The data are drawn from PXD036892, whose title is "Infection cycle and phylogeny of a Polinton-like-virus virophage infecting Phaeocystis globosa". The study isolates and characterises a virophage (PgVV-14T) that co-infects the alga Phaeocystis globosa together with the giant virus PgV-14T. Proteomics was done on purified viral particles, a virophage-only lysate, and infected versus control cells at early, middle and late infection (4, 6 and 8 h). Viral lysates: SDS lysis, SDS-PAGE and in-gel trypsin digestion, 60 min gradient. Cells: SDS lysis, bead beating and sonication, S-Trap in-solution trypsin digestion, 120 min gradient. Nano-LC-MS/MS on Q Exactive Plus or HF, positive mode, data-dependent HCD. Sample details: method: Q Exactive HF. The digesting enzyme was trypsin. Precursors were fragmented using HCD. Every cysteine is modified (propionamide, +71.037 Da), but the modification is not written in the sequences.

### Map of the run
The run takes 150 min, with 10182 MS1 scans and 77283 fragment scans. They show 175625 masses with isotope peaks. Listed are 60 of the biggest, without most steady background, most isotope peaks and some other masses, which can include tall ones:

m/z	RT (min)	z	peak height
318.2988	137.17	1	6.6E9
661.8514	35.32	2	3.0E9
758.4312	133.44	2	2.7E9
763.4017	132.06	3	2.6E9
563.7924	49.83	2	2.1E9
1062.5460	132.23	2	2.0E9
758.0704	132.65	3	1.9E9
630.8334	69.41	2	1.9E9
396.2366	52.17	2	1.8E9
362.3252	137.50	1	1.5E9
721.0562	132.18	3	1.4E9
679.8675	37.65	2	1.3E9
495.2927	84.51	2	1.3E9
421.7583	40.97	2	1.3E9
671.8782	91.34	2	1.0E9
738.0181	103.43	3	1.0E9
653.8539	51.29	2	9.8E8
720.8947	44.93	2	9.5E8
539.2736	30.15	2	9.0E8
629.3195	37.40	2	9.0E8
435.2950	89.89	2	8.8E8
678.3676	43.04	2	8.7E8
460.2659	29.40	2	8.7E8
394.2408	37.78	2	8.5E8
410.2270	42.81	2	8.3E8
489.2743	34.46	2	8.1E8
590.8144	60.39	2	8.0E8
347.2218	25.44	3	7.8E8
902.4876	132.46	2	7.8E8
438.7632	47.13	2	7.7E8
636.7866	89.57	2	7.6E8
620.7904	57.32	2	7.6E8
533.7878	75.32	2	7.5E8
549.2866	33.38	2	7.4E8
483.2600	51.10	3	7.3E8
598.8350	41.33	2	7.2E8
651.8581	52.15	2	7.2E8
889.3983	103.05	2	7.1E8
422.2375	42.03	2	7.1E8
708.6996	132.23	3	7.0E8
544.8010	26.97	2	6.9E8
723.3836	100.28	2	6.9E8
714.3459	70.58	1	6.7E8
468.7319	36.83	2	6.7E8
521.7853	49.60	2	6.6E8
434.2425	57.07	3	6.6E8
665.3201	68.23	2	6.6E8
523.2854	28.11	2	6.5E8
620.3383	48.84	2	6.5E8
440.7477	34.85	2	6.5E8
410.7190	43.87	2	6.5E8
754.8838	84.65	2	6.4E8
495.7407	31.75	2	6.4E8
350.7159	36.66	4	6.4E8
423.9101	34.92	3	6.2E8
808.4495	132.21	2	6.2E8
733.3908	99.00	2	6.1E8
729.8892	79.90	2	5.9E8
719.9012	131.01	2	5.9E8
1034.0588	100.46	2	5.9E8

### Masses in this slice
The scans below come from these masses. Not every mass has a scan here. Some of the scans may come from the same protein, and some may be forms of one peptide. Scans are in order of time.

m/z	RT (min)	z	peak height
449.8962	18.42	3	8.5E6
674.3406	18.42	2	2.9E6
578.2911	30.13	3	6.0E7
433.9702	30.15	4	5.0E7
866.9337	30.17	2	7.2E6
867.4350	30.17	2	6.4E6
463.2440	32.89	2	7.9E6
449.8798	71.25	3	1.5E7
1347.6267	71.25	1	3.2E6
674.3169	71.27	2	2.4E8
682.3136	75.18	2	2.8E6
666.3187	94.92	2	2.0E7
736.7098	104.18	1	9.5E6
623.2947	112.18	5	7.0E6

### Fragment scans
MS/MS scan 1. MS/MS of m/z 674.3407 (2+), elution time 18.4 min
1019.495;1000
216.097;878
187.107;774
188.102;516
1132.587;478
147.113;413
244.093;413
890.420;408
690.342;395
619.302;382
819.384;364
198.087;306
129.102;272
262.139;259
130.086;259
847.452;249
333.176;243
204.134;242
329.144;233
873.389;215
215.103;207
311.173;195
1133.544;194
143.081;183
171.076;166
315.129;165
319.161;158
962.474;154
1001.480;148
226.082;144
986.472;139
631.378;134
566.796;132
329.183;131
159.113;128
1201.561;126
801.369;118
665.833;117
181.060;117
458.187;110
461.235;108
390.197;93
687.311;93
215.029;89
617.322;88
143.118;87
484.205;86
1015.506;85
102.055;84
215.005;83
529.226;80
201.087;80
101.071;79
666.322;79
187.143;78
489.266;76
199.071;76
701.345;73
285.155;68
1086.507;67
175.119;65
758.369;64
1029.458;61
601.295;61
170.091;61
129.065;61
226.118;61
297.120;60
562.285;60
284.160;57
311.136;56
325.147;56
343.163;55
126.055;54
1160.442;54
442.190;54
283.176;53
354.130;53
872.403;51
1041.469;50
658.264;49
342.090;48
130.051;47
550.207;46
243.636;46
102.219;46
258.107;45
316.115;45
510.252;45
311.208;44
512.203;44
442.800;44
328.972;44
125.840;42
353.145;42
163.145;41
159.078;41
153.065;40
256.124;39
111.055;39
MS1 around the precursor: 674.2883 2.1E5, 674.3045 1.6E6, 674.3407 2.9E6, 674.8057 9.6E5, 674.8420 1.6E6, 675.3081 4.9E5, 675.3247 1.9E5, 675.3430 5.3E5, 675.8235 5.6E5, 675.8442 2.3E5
Assignment: NTLGDSEK(+14.02)GVADK 90%
Source protein: Uncharacterized protein (PANT1444_LOCUS8548, A0A7S0EII7, Phaeocystis antarctica)
Identified fragments: imm(E) 102.055 | y1-H2O 129.102 | y1-NH3 130.086 | y1 147.113 | a2 188.102 | b2-H2O 198.087 | b2-NH3 199.071 | b2 216.097 | y2 262.139 | b3-H2O 311.173 | b3 329.183 | y3 333.176 | int. GVAD 343.163 | b5-NH3 484.205 | y5 489.266 | y10 2+ 510.252 | y11 2+ 566.796 | b12 2+ 601.295 | y12 2+ 617.322 | y6 631.378 | prec-NH3 2+ 665.833 | y8 847.452 | y9 962.474 | y10-H2O 1001.480 | b10 1015.506 | y10 1019.495 | y11 1132.587 | b12 1201.561

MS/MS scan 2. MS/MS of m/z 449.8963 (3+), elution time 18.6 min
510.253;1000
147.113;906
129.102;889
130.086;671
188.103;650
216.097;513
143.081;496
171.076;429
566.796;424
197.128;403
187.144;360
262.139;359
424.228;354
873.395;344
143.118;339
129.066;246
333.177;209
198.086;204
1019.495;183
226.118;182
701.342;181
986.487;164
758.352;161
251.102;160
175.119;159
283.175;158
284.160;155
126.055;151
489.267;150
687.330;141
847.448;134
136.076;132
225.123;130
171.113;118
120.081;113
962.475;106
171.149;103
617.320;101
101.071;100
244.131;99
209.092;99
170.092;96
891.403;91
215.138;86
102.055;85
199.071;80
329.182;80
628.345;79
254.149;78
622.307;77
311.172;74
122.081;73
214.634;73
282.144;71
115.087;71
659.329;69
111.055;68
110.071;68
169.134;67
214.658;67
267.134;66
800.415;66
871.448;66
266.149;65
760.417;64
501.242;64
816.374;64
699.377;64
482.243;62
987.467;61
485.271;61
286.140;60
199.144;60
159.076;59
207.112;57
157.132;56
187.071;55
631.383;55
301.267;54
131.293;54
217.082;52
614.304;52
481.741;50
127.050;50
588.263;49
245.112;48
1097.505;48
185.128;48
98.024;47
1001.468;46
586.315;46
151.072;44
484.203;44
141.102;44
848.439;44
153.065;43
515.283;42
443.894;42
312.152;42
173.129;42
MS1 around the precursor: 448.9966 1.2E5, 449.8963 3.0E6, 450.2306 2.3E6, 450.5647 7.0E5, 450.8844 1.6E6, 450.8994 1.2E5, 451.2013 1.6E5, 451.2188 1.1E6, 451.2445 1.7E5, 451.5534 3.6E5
Same neutral mass as scan 1, in a different charge state and at about the same time. Recurring here: that scan's y5, y6, y8, y9, y10, y10 2+, y11 2+ and y12 2+.
Assignment: NTLGDSEK(+14.02)GVADK 75% / NTLGDSE(+14.02)KGVADK 15%
Source protein: Uncharacterized protein (PANT1444_LOCUS8548, A0A7S0EII7, Phaeocystis antarctica)
Identified fragments under the best match: imm(E) 102.055 | y1-H2O 129.102 | y1-NH3 130.086 | int. LG-CO 143.118 | y1 147.113 | int. AD-CO 159.076 | int. LG 171.113 | int. AD 187.071 | int. TL-CO 187.144 | a2 188.103 | int. TL-H2O 197.128 | b2-H2O 198.086 | b2-NH3 199.071 | int. TL 215.138 | b2 216.097 | int. SE 217.082 | y2-H2O 244.131 | y2-NH3 245.112 | y2 262.139 | int. LGD 286.140 | b3-H2O 311.172 | b3-NH3 312.152 | b3 329.182 | y3 333.177 | y8 2+ 424.228 | prec-H2O 3+ 443.894 | y9 2+ 481.741 | b5-NH3 484.203 | y5 489.267 | y10-H2O 2+ 501.242 | y10 2+ 510.253 | y11 2+ 566.796 | b6 588.263 | y12 2+ 617.320 | y6 631.383 | y7 760.417 | y8 847.448 | y9 962.475 | y10 1019.495

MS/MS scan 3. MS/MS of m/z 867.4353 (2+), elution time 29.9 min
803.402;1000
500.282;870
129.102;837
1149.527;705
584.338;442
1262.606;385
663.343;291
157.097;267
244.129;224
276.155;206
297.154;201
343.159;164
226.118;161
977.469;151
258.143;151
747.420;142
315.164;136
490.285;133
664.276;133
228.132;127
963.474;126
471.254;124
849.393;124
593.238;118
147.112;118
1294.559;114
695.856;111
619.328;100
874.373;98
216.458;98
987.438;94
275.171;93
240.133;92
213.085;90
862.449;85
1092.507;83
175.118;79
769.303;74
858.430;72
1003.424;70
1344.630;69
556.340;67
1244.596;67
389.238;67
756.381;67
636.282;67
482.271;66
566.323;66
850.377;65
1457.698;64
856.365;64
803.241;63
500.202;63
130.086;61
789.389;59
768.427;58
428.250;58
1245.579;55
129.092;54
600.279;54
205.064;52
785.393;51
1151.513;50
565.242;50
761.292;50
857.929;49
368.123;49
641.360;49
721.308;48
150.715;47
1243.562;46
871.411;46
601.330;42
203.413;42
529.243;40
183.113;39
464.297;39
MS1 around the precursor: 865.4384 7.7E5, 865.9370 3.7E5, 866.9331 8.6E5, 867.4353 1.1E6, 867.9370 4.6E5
Assignment: GVADKIGDDDKETIEK via the M+1 peak 99%
Source protein: Uncharacterized protein (PANT1444_LOCUS8548, A0A7S0EII7, Phaeocystis antarctica)
Identified fragments: a2 129.102 | y1-NH3 130.086 | y1 147.112 | b2 157.097 | b3 228.132 | int. DK 244.129 | y2-H2O 258.143 | y2 276.155 | a4 315.164 | b4 343.159 | y3 389.238 | int. ADKI 428.250 | b5 471.254 | y4 490.285 | a6 556.340 | b6-H2O 566.323 | b6 584.338 | y5 619.328 | b7 641.360 | y12 2+ 695.856 | y6 747.420 | b8 756.381 | prec-H2O 2+ 857.929 | prec-NH3 2+ 858.430 | y7 862.449 | b9 871.411 | y8 977.469 | y9 1092.507 | y10 1149.527 | b12 1243.562 | y11-H2O 1244.596 | y11-NH3 1245.579 | y11 1262.606 | b13 1344.630 | b14 1457.698

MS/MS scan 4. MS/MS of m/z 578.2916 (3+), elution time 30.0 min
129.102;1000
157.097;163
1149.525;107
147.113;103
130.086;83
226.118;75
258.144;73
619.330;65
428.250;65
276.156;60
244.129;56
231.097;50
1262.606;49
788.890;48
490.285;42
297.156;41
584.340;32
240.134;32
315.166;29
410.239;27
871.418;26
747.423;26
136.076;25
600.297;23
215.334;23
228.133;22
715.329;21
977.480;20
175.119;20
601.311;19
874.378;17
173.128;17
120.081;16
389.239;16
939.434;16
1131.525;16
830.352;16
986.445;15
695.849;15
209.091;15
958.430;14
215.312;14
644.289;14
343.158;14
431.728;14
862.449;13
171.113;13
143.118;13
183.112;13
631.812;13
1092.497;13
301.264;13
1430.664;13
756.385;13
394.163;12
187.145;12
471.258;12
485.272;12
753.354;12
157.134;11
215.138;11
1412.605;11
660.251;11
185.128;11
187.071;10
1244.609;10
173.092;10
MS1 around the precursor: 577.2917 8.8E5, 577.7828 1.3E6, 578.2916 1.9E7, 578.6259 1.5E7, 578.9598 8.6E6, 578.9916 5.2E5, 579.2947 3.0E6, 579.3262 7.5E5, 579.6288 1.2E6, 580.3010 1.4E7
Assignment: GVADKIGDDDKETIEK 99%
Source protein: Uncharacterized protein (PANT1444_LOCUS8548, A0A7S0EII7, Phaeocystis antarctica)
Identified fragments: a2 129.102 | y1-NH3 130.086 | int. VA-CO 143.118 | y1 147.113 | b2 157.097 | int. VA 171.113 | int. AD 187.071 | int. TI-CO 187.145 | int. TI 215.138 | b3 228.133 | int. ET 231.097 | int. DK 244.129 | y2-H2O 258.144 | y2 276.156 | a4 315.166 | b4 343.158 | y3 389.239 | int. ADKI 428.250 | y7 2+ 431.728 | b5 471.258 | y4 490.285 | b6 584.340 | y5-H2O 601.311 | y5 619.330 | y11 2+ 631.812 | y12 2+ 695.849 | y6 747.423 | b8 756.385 | y14 2+ 788.890 | y7 862.449 | b9 871.418 | y8 977.480 | b10 986.445 | y9 1092.497 | y10-H2O 1131.525 | y10 1149.525 | y11-H2O 1244.609 | y11 1262.606

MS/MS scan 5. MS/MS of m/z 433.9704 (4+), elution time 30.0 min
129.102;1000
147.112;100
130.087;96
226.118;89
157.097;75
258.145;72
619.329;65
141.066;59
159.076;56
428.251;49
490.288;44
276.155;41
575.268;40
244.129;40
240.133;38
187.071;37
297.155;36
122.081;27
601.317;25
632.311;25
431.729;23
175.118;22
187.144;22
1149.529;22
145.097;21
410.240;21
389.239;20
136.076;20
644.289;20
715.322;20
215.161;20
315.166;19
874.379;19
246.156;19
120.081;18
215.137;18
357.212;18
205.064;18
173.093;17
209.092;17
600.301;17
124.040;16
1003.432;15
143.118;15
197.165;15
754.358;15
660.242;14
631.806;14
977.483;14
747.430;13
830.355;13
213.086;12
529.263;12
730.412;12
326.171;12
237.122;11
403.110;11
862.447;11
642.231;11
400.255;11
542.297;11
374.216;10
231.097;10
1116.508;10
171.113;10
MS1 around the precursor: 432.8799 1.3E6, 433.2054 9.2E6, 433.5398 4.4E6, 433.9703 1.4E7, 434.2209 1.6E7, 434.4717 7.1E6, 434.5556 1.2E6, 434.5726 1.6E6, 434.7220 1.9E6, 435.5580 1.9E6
Same neutral mass as scan 4, in a different charge state and at about the same time. Shared peaks include that scan's y4, y5, y6, y7, y7 2+, y8, y10 and y11 2+.
Assignment: GVADKIGDDDKETIEK 99%
Source protein: Uncharacterized protein (PANT1444_LOCUS8548, A0A7S0EII7, Phaeocystis antarctica)
Identified fragments: a2 129.102 | y1-NH3 130.087 | int. VA-CO 143.118 | y1 147.112 | b2 157.097 | int. AD-CO 159.076 | int. VA 171.113 | int. AD 187.071 | int. ET-H2O 213.086 | int. ET 231.097 | int. DK 244.129 | y2-H2O 258.145 | y2 276.155 | int. ADK 315.166 | int. DKI 357.212 | y6 2+ 374.216 | y3 389.239 | int. GDDD 403.110 | int. ADKI 428.251 | y7 2+ 431.729 | y4 490.288 | y10 2+ 575.268 | y5-H2O 601.317 | y5 619.329 | y11 2+ 631.806 | y6 747.430 | y7 862.447 | y8 977.483 | y10 1149.529

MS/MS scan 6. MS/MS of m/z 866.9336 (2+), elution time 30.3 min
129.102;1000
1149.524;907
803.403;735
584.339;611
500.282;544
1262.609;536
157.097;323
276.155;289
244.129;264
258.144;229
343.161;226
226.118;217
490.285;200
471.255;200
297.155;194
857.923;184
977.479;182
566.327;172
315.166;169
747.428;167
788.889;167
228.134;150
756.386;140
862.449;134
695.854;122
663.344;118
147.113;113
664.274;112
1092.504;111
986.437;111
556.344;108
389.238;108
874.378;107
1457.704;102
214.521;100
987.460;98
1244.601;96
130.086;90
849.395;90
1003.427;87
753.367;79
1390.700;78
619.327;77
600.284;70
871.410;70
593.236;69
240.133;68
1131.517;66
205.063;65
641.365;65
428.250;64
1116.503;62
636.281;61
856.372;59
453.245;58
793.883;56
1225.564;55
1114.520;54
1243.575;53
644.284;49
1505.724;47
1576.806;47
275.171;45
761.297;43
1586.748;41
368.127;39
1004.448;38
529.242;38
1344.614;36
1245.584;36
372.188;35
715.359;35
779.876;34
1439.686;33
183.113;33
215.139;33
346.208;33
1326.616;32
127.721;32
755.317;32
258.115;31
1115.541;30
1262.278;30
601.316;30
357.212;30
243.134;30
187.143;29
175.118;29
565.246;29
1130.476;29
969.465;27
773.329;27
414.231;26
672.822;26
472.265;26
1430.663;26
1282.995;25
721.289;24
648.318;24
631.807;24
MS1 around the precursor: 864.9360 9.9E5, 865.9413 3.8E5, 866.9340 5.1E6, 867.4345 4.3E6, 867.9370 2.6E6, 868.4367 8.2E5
Same neutral mass as scan 5, in a different charge state and at about the same time. Shared peaks include that scan's y3, y4, y5, y6, y7, y8, y10 and y11 2+.
Assignment: GVADKIGDDDKETIEK 99%
Source protein: Uncharacterized protein (PANT1444_LOCUS8548, A0A7S0EII7, Phaeocystis antarctica)
Identified fragments: a2 129.102 | y1-NH3 130.086 | y1 147.113 | b2 157.097 | int. TI-CO 187.143 | int. TI 215.139 | b3 228.134 | int. IE 243.134 | int. DK 244.129 | y2-H2O 258.144 | y2 276.155 | a4 315.166 | b4 343.161 | int. DKI 357.212 | y3 389.238 | int. VADK 414.231 | int. ADKI 428.250 | b5-H2O 453.245 | b5 471.255 | y4 490.285 | a6 556.344 | b6-H2O 566.327 | b6 584.339 | y5-H2O 601.316 | y5 619.327 | y11 2+ 631.807 | b7 641.365 | b13 2+ 672.822 | y12 2+ 695.854 | y6 747.428 | y13 2+ 753.367 | b8 756.386 | y14-H2O 2+ 779.876 | y14 2+ 788.889 | b15 2+ 793.883 | prec-H2O 2+ 857.923 | y7 862.449 | b9 871.410 | y8 977.479 | b10 986.437 | y9 1092.504 | y10-H2O 1131.517 | y10 1149.524 | b12-H2O 1225.564 | b12 1243.575 | y11-H2O 1244.601 | y11-NH3 1245.584 | y11 1262.609 | b13-H2O 1326.616 | b13 1344.614 | y12 1390.700 | b14-H2O 1439.686 | b14 1457.704 | y13 1505.724 | b15 1586.748

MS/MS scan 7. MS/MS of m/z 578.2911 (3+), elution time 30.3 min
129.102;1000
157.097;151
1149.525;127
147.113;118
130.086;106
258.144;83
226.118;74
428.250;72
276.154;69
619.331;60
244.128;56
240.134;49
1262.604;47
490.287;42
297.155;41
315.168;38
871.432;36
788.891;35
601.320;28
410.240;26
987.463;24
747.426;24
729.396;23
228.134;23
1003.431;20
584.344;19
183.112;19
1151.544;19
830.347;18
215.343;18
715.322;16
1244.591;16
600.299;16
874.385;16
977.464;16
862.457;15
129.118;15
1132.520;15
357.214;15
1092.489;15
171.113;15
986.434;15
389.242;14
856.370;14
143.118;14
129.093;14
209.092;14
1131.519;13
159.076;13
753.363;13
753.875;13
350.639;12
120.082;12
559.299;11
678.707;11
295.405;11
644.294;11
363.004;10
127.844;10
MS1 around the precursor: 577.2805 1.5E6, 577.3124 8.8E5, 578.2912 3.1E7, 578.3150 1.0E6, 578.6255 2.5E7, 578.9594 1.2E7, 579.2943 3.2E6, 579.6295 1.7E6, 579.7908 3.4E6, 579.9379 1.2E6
The same neutral mass as scan 5, at another charge and at about the same time. Shared peaks include that scan's y2, y3, y4, y5, y6, y7, y8 and y10.
Assignment: GVADKIGDDDKETIEK 99%
Source protein: Uncharacterized protein (PANT1444_LOCUS8548, A0A7S0EII7, Phaeocystis antarctica)
Identified fragments: a2 129.102 | y1-NH3 130.086 | int. VA-CO 143.118 | y1 147.113 | b2 157.097 | int. VA 171.113 | b3 228.134 | int. DK 244.128 | y2-H2O 258.144 | y2 276.154 | int. ADK 315.168 | int. DKI 357.214 | y3 389.242 | int. ADKI 428.250 | y4 490.287 | b6 584.344 | y5-H2O 601.320 | y5 619.331 | y6 747.426 | y13 2+ 753.363 | y14 2+ 788.891 | y7 862.457 | b9 871.432 | y8 977.464 | b10 986.434 | y9 1092.489 | y10-H2O 1131.519 | y10-NH3 1132.520 | y10 1149.525 | y11-H2O 1244.591 | y11 1262.604

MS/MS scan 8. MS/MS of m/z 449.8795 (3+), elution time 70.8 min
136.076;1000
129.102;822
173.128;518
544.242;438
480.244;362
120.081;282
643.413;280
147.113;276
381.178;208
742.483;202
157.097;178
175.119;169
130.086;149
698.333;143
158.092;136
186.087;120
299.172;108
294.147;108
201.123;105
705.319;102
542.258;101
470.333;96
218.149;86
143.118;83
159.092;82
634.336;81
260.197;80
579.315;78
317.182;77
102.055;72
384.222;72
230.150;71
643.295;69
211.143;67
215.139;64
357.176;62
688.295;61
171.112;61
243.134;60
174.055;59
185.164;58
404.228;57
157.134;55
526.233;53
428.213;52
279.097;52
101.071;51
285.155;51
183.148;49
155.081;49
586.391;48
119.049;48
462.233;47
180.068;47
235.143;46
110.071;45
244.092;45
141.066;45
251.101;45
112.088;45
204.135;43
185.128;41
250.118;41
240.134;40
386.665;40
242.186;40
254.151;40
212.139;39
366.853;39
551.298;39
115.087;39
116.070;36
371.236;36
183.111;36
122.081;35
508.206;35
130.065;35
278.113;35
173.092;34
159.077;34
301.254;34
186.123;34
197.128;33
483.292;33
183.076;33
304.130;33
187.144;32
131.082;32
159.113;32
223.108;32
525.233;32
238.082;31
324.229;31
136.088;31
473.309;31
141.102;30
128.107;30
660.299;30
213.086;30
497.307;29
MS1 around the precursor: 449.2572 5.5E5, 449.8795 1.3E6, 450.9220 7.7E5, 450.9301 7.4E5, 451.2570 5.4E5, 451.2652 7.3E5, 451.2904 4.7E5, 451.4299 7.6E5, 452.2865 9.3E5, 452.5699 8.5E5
Assignment: NALENYVYSM(+15.99)K 99%
Source protein: Uncharacterized protein (PANT1444_LOCUS8548, A0A7S0EII7, Phaeocystis antarctica)
Identified fragments: imm(E) 102.055 | y1-H2O 129.102 | y1-NH3 130.086 | imm(Y) 136.076 | y1 147.113 | a2 158.092 | b2 186.087 | y2-CH4SO 230.150 | y2 294.147 | b3 299.172 | y3-CH4SO 317.182 | int. LEN 357.176 | y3 381.178 | b4 428.213 | y4-CH4SO 480.244 | y8 2+ 525.233 | y4-H2O 526.233 | b5 542.258 | y4 544.242 | y5-CH4SO 579.315 | b6-NH3 688.295 | b6 705.319

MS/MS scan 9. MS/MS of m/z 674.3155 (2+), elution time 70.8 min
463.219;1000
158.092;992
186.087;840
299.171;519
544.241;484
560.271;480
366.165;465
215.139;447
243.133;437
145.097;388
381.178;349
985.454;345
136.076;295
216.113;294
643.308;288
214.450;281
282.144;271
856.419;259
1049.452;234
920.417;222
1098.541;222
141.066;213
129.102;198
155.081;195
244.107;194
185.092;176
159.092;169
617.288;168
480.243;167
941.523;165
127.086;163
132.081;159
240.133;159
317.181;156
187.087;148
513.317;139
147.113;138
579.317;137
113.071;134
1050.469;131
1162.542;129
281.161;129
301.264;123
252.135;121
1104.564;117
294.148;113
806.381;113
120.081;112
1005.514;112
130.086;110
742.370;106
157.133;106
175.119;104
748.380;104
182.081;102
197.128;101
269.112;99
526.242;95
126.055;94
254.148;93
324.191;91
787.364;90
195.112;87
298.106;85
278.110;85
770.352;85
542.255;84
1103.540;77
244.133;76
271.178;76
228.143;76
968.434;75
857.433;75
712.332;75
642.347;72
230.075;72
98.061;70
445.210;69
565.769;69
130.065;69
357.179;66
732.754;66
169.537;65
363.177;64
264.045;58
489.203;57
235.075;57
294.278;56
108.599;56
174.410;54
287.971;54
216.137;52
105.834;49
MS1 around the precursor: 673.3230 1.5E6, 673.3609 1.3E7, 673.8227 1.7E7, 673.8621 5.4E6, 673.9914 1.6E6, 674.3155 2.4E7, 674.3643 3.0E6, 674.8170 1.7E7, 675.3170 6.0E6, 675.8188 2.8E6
Same neutral mass as scan 8, in a different charge state and at about the same time. The peaks in common include scan 8's b2, b3, b5, y1, y2, y3 and y4.
Assignment: NALENYVYSM(+15.99)K 99%
Source protein: Uncharacterized protein (PANT1444_LOCUS8548, A0A7S0EII7, Phaeocystis antarctica)
Identified fragments: y1-H2O 129.102 | y1-NH3 130.086 | imm(Y) 136.076 | y1 147.113 | a2 158.092 | b2 186.087 | a3 271.178 | b3-H2O 281.161 | b3-NH3 282.144 | y2 294.148 | b3 299.171 | y3-CH4SO 317.181 | int. LEN 357.179 | y3 381.178 | y4-CH4SO 480.243 | b5 542.255 | y4 544.241 | y5-CH4SO 579.317 | y10 2+ 617.288 | y5 643.308 | y6-CH4SO 742.370 | b7-NH3 787.364 | y6 806.381 | y7-CH4SO 856.419 | y7 920.417 | y8-CH4SO 985.454 | y8 1049.452 | y9-CH4SO 1098.541 | y9 1162.542

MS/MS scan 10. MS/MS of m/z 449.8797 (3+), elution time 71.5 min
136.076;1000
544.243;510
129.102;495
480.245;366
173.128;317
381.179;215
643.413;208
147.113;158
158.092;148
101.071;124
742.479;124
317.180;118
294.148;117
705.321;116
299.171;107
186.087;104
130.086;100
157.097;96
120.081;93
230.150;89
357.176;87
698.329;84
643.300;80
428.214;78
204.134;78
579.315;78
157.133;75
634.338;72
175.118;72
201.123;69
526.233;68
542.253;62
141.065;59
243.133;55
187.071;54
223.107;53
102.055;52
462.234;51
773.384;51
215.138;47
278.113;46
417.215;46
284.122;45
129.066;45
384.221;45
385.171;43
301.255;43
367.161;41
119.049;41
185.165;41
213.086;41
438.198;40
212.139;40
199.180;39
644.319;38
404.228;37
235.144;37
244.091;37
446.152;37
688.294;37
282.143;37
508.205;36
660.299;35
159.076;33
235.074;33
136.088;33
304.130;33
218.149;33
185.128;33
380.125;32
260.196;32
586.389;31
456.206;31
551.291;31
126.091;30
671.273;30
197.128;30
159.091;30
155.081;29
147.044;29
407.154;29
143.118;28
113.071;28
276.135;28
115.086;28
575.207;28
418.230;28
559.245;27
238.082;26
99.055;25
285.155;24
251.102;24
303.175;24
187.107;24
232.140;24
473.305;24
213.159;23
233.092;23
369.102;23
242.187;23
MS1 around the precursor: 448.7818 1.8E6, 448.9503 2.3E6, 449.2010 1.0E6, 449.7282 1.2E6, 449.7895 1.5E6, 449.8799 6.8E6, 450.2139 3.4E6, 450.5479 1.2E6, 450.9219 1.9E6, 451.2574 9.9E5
Same precursor as scan 8. Shared peaks include scan 8's b3, b4, b5, b6, y1, y2, y3 and y4.
Assignment: NALENYVYSM(+15.99)K 99%
Source protein: Uncharacterized protein (PANT1444_LOCUS8548, A0A7S0EII7, Phaeocystis antarctica)
Identified fragments: imm(E) 102.055 | y1-H2O 129.102 | y1-NH3 130.086 | imm(Y) 136.076 | y1 147.113 | a2 158.092 | b2 186.087 | y2-CH4SO 230.150 | y2-H2O 276.135 | b3-NH3 282.143 | y2 294.148 | b3 299.171 | y3-CH4SO 317.180 | int. LEN 357.176 | y3 381.179 | int. ENY 407.154 | b4 428.214 | y4-CH4SO 480.245 | y4-H2O 526.233 | b5 542.253 | y4 544.243 | y5-CH4SO 579.315 | b6-NH3 688.294 | b6 705.321

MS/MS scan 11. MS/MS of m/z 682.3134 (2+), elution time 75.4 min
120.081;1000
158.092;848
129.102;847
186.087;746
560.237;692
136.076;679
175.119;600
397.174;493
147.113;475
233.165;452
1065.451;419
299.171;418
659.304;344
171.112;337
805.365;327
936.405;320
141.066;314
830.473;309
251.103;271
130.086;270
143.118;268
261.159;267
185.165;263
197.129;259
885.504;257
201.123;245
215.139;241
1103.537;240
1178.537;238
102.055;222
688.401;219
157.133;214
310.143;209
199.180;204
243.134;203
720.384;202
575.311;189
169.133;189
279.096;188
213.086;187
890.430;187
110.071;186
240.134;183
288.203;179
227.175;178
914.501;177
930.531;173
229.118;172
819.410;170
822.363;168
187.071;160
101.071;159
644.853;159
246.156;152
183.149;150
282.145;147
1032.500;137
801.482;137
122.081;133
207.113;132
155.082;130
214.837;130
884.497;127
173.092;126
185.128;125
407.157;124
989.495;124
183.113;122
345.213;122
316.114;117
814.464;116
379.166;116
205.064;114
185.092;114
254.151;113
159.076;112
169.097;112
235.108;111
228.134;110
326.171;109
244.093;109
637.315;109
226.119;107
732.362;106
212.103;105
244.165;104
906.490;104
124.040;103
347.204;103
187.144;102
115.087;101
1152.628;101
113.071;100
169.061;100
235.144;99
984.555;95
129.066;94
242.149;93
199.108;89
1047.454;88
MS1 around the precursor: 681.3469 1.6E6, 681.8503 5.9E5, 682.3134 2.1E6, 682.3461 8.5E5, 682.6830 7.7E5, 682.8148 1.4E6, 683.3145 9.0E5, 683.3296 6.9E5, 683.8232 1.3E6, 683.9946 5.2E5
Against scan 10, the neutral mass is about 15.99 Da heavier. Shared peaks include scan 10's b2, b3 and y1. Moved by the same mass: scan 10's y2 to 310.143, y3 to 397.174, y4 to 560.237.
Assignment: NALENYVYSM(+31.99)K 90%
Source protein: Uncharacterized protein (PANT1444_LOCUS8548, A0A7S0EII7, Phaeocystis antarctica)
Identified fragments: imm(E) 102.055 | y1-H2O 129.102 | y1-NH3 130.086 | imm(Y) 136.076 | y1 147.113 | a2 158.092 | b2-NH3 169.061 | b2 186.087 | b3-NH3 282.145 | b3 299.171 | y2 310.143 | y3-H2O 379.166 | y3 397.174 | int. ENY 407.157 | y4 560.237 | y5 659.304 | y6 822.363 | y7 936.405 | y8 1065.451 | y9 1178.537

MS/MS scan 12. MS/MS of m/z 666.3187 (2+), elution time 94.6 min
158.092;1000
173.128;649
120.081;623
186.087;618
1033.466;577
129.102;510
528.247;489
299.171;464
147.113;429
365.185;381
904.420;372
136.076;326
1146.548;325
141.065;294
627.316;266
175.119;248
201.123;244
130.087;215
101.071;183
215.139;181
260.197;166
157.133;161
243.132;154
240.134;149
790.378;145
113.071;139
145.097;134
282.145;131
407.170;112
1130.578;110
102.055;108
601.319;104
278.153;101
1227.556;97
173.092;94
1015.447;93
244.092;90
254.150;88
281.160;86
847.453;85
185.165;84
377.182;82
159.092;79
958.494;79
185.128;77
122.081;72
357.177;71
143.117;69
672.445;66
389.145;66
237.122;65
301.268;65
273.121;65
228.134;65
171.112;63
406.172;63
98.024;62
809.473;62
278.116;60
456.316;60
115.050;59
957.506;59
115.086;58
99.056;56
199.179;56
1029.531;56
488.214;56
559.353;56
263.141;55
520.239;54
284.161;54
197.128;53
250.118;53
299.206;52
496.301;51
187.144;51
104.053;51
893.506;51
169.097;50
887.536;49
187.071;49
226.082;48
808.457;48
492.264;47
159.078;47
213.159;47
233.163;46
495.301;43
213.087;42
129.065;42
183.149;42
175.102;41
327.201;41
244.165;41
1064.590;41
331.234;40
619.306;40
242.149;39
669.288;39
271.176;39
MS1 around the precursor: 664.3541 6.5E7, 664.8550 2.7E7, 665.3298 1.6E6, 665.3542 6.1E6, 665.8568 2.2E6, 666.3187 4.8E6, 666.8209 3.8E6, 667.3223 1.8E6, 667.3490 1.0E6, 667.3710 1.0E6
Compared with scan 9, the neutral mass is about 15.99 Da lighter. The peaks in common include that scan's b2, b3 and y1. Moved by the same mass: that scan's y2 to 278.153, y3 to 365.185, y4 to 528.247, y5 to 627.316, y6 to 790.378.
Assignment: NALENYVYSMK 99%
Source protein: Uncharacterized protein (PANT1444_LOCUS8548, A0A7S0EII7, Phaeocystis antarctica)
Identified fragments: imm(E) 102.055 | imm(M) 104.053 | y1-H2O 129.102 | y1-NH3 130.087 | imm(Y) 136.076 | y1 147.113 | int. AL-CO 157.133 | a2 158.092 | int. AL 185.128 | b2 186.087 | int. LE-CO 215.139 | int. EN-H2O 226.082 | int. LE 243.132 | int. EN 244.092 | int. YV 263.141 | a3 271.176 | y2 278.153 | b3-H2O 281.160 | b3-NH3 282.145 | b3 299.171 | int. LEN 357.177 | y3 365.185 | int. NYV 377.182 | int. LENY 520.239 | y4 528.247 | y5 627.316 | y6 790.378 | y7 904.420 | y8-H2O 1015.447 | y8 1033.466 | y9 1146.548

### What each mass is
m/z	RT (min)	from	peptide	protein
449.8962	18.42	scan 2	NTLGDSEK(+14.02)GVADK (site uncertain)	Uncharacterized protein (A0A7S0EII7)
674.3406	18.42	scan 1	NTLGDSEK(+14.02)GVADK	Uncharacterized protein (A0A7S0EII7)
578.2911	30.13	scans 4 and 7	GVADKIGDDDKETIEK	Uncharacterized protein (A0A7S0EII7)
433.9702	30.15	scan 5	GVADKIGDDDKETIEK	Uncharacterized protein (A0A7S0EII7)
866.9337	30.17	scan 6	GVADKIGDDDKETIEK	Uncharacterized protein (A0A7S0EII7)
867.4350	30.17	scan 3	GVADKIGDDDKETIEK via the M+1 peak	Uncharacterized protein (A0A7S0EII7)
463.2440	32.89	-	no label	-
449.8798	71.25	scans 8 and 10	NALENYVYSM(+15.99)K	Uncharacterized protein (A0A7S0EII7)
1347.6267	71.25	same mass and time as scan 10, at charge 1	NALENYVYSM(+15.99)K	Uncharacterized protein (A0A7S0EII7)
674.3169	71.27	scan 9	NALENYVYSM(+15.99)K	Uncharacterized protein (A0A7S0EII7)
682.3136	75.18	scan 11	NALENYVYSM(+31.99)K	Uncharacterized protein (A0A7S0EII7)
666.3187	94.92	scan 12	NALENYVYSMK	Uncharacterized protein (A0A7S0EII7)
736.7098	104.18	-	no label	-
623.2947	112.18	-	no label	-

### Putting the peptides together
- Scans 1, 2, 3, 4, 5, 6, 7, 8, 9, 10, 11 and 12: 3 peptides of Uncharacterized protein (PANT1444_LOCUS8548, A0A7S0EII7, Phaeocystis antarctica). These scans cover residues 580-614 of its 678 residues.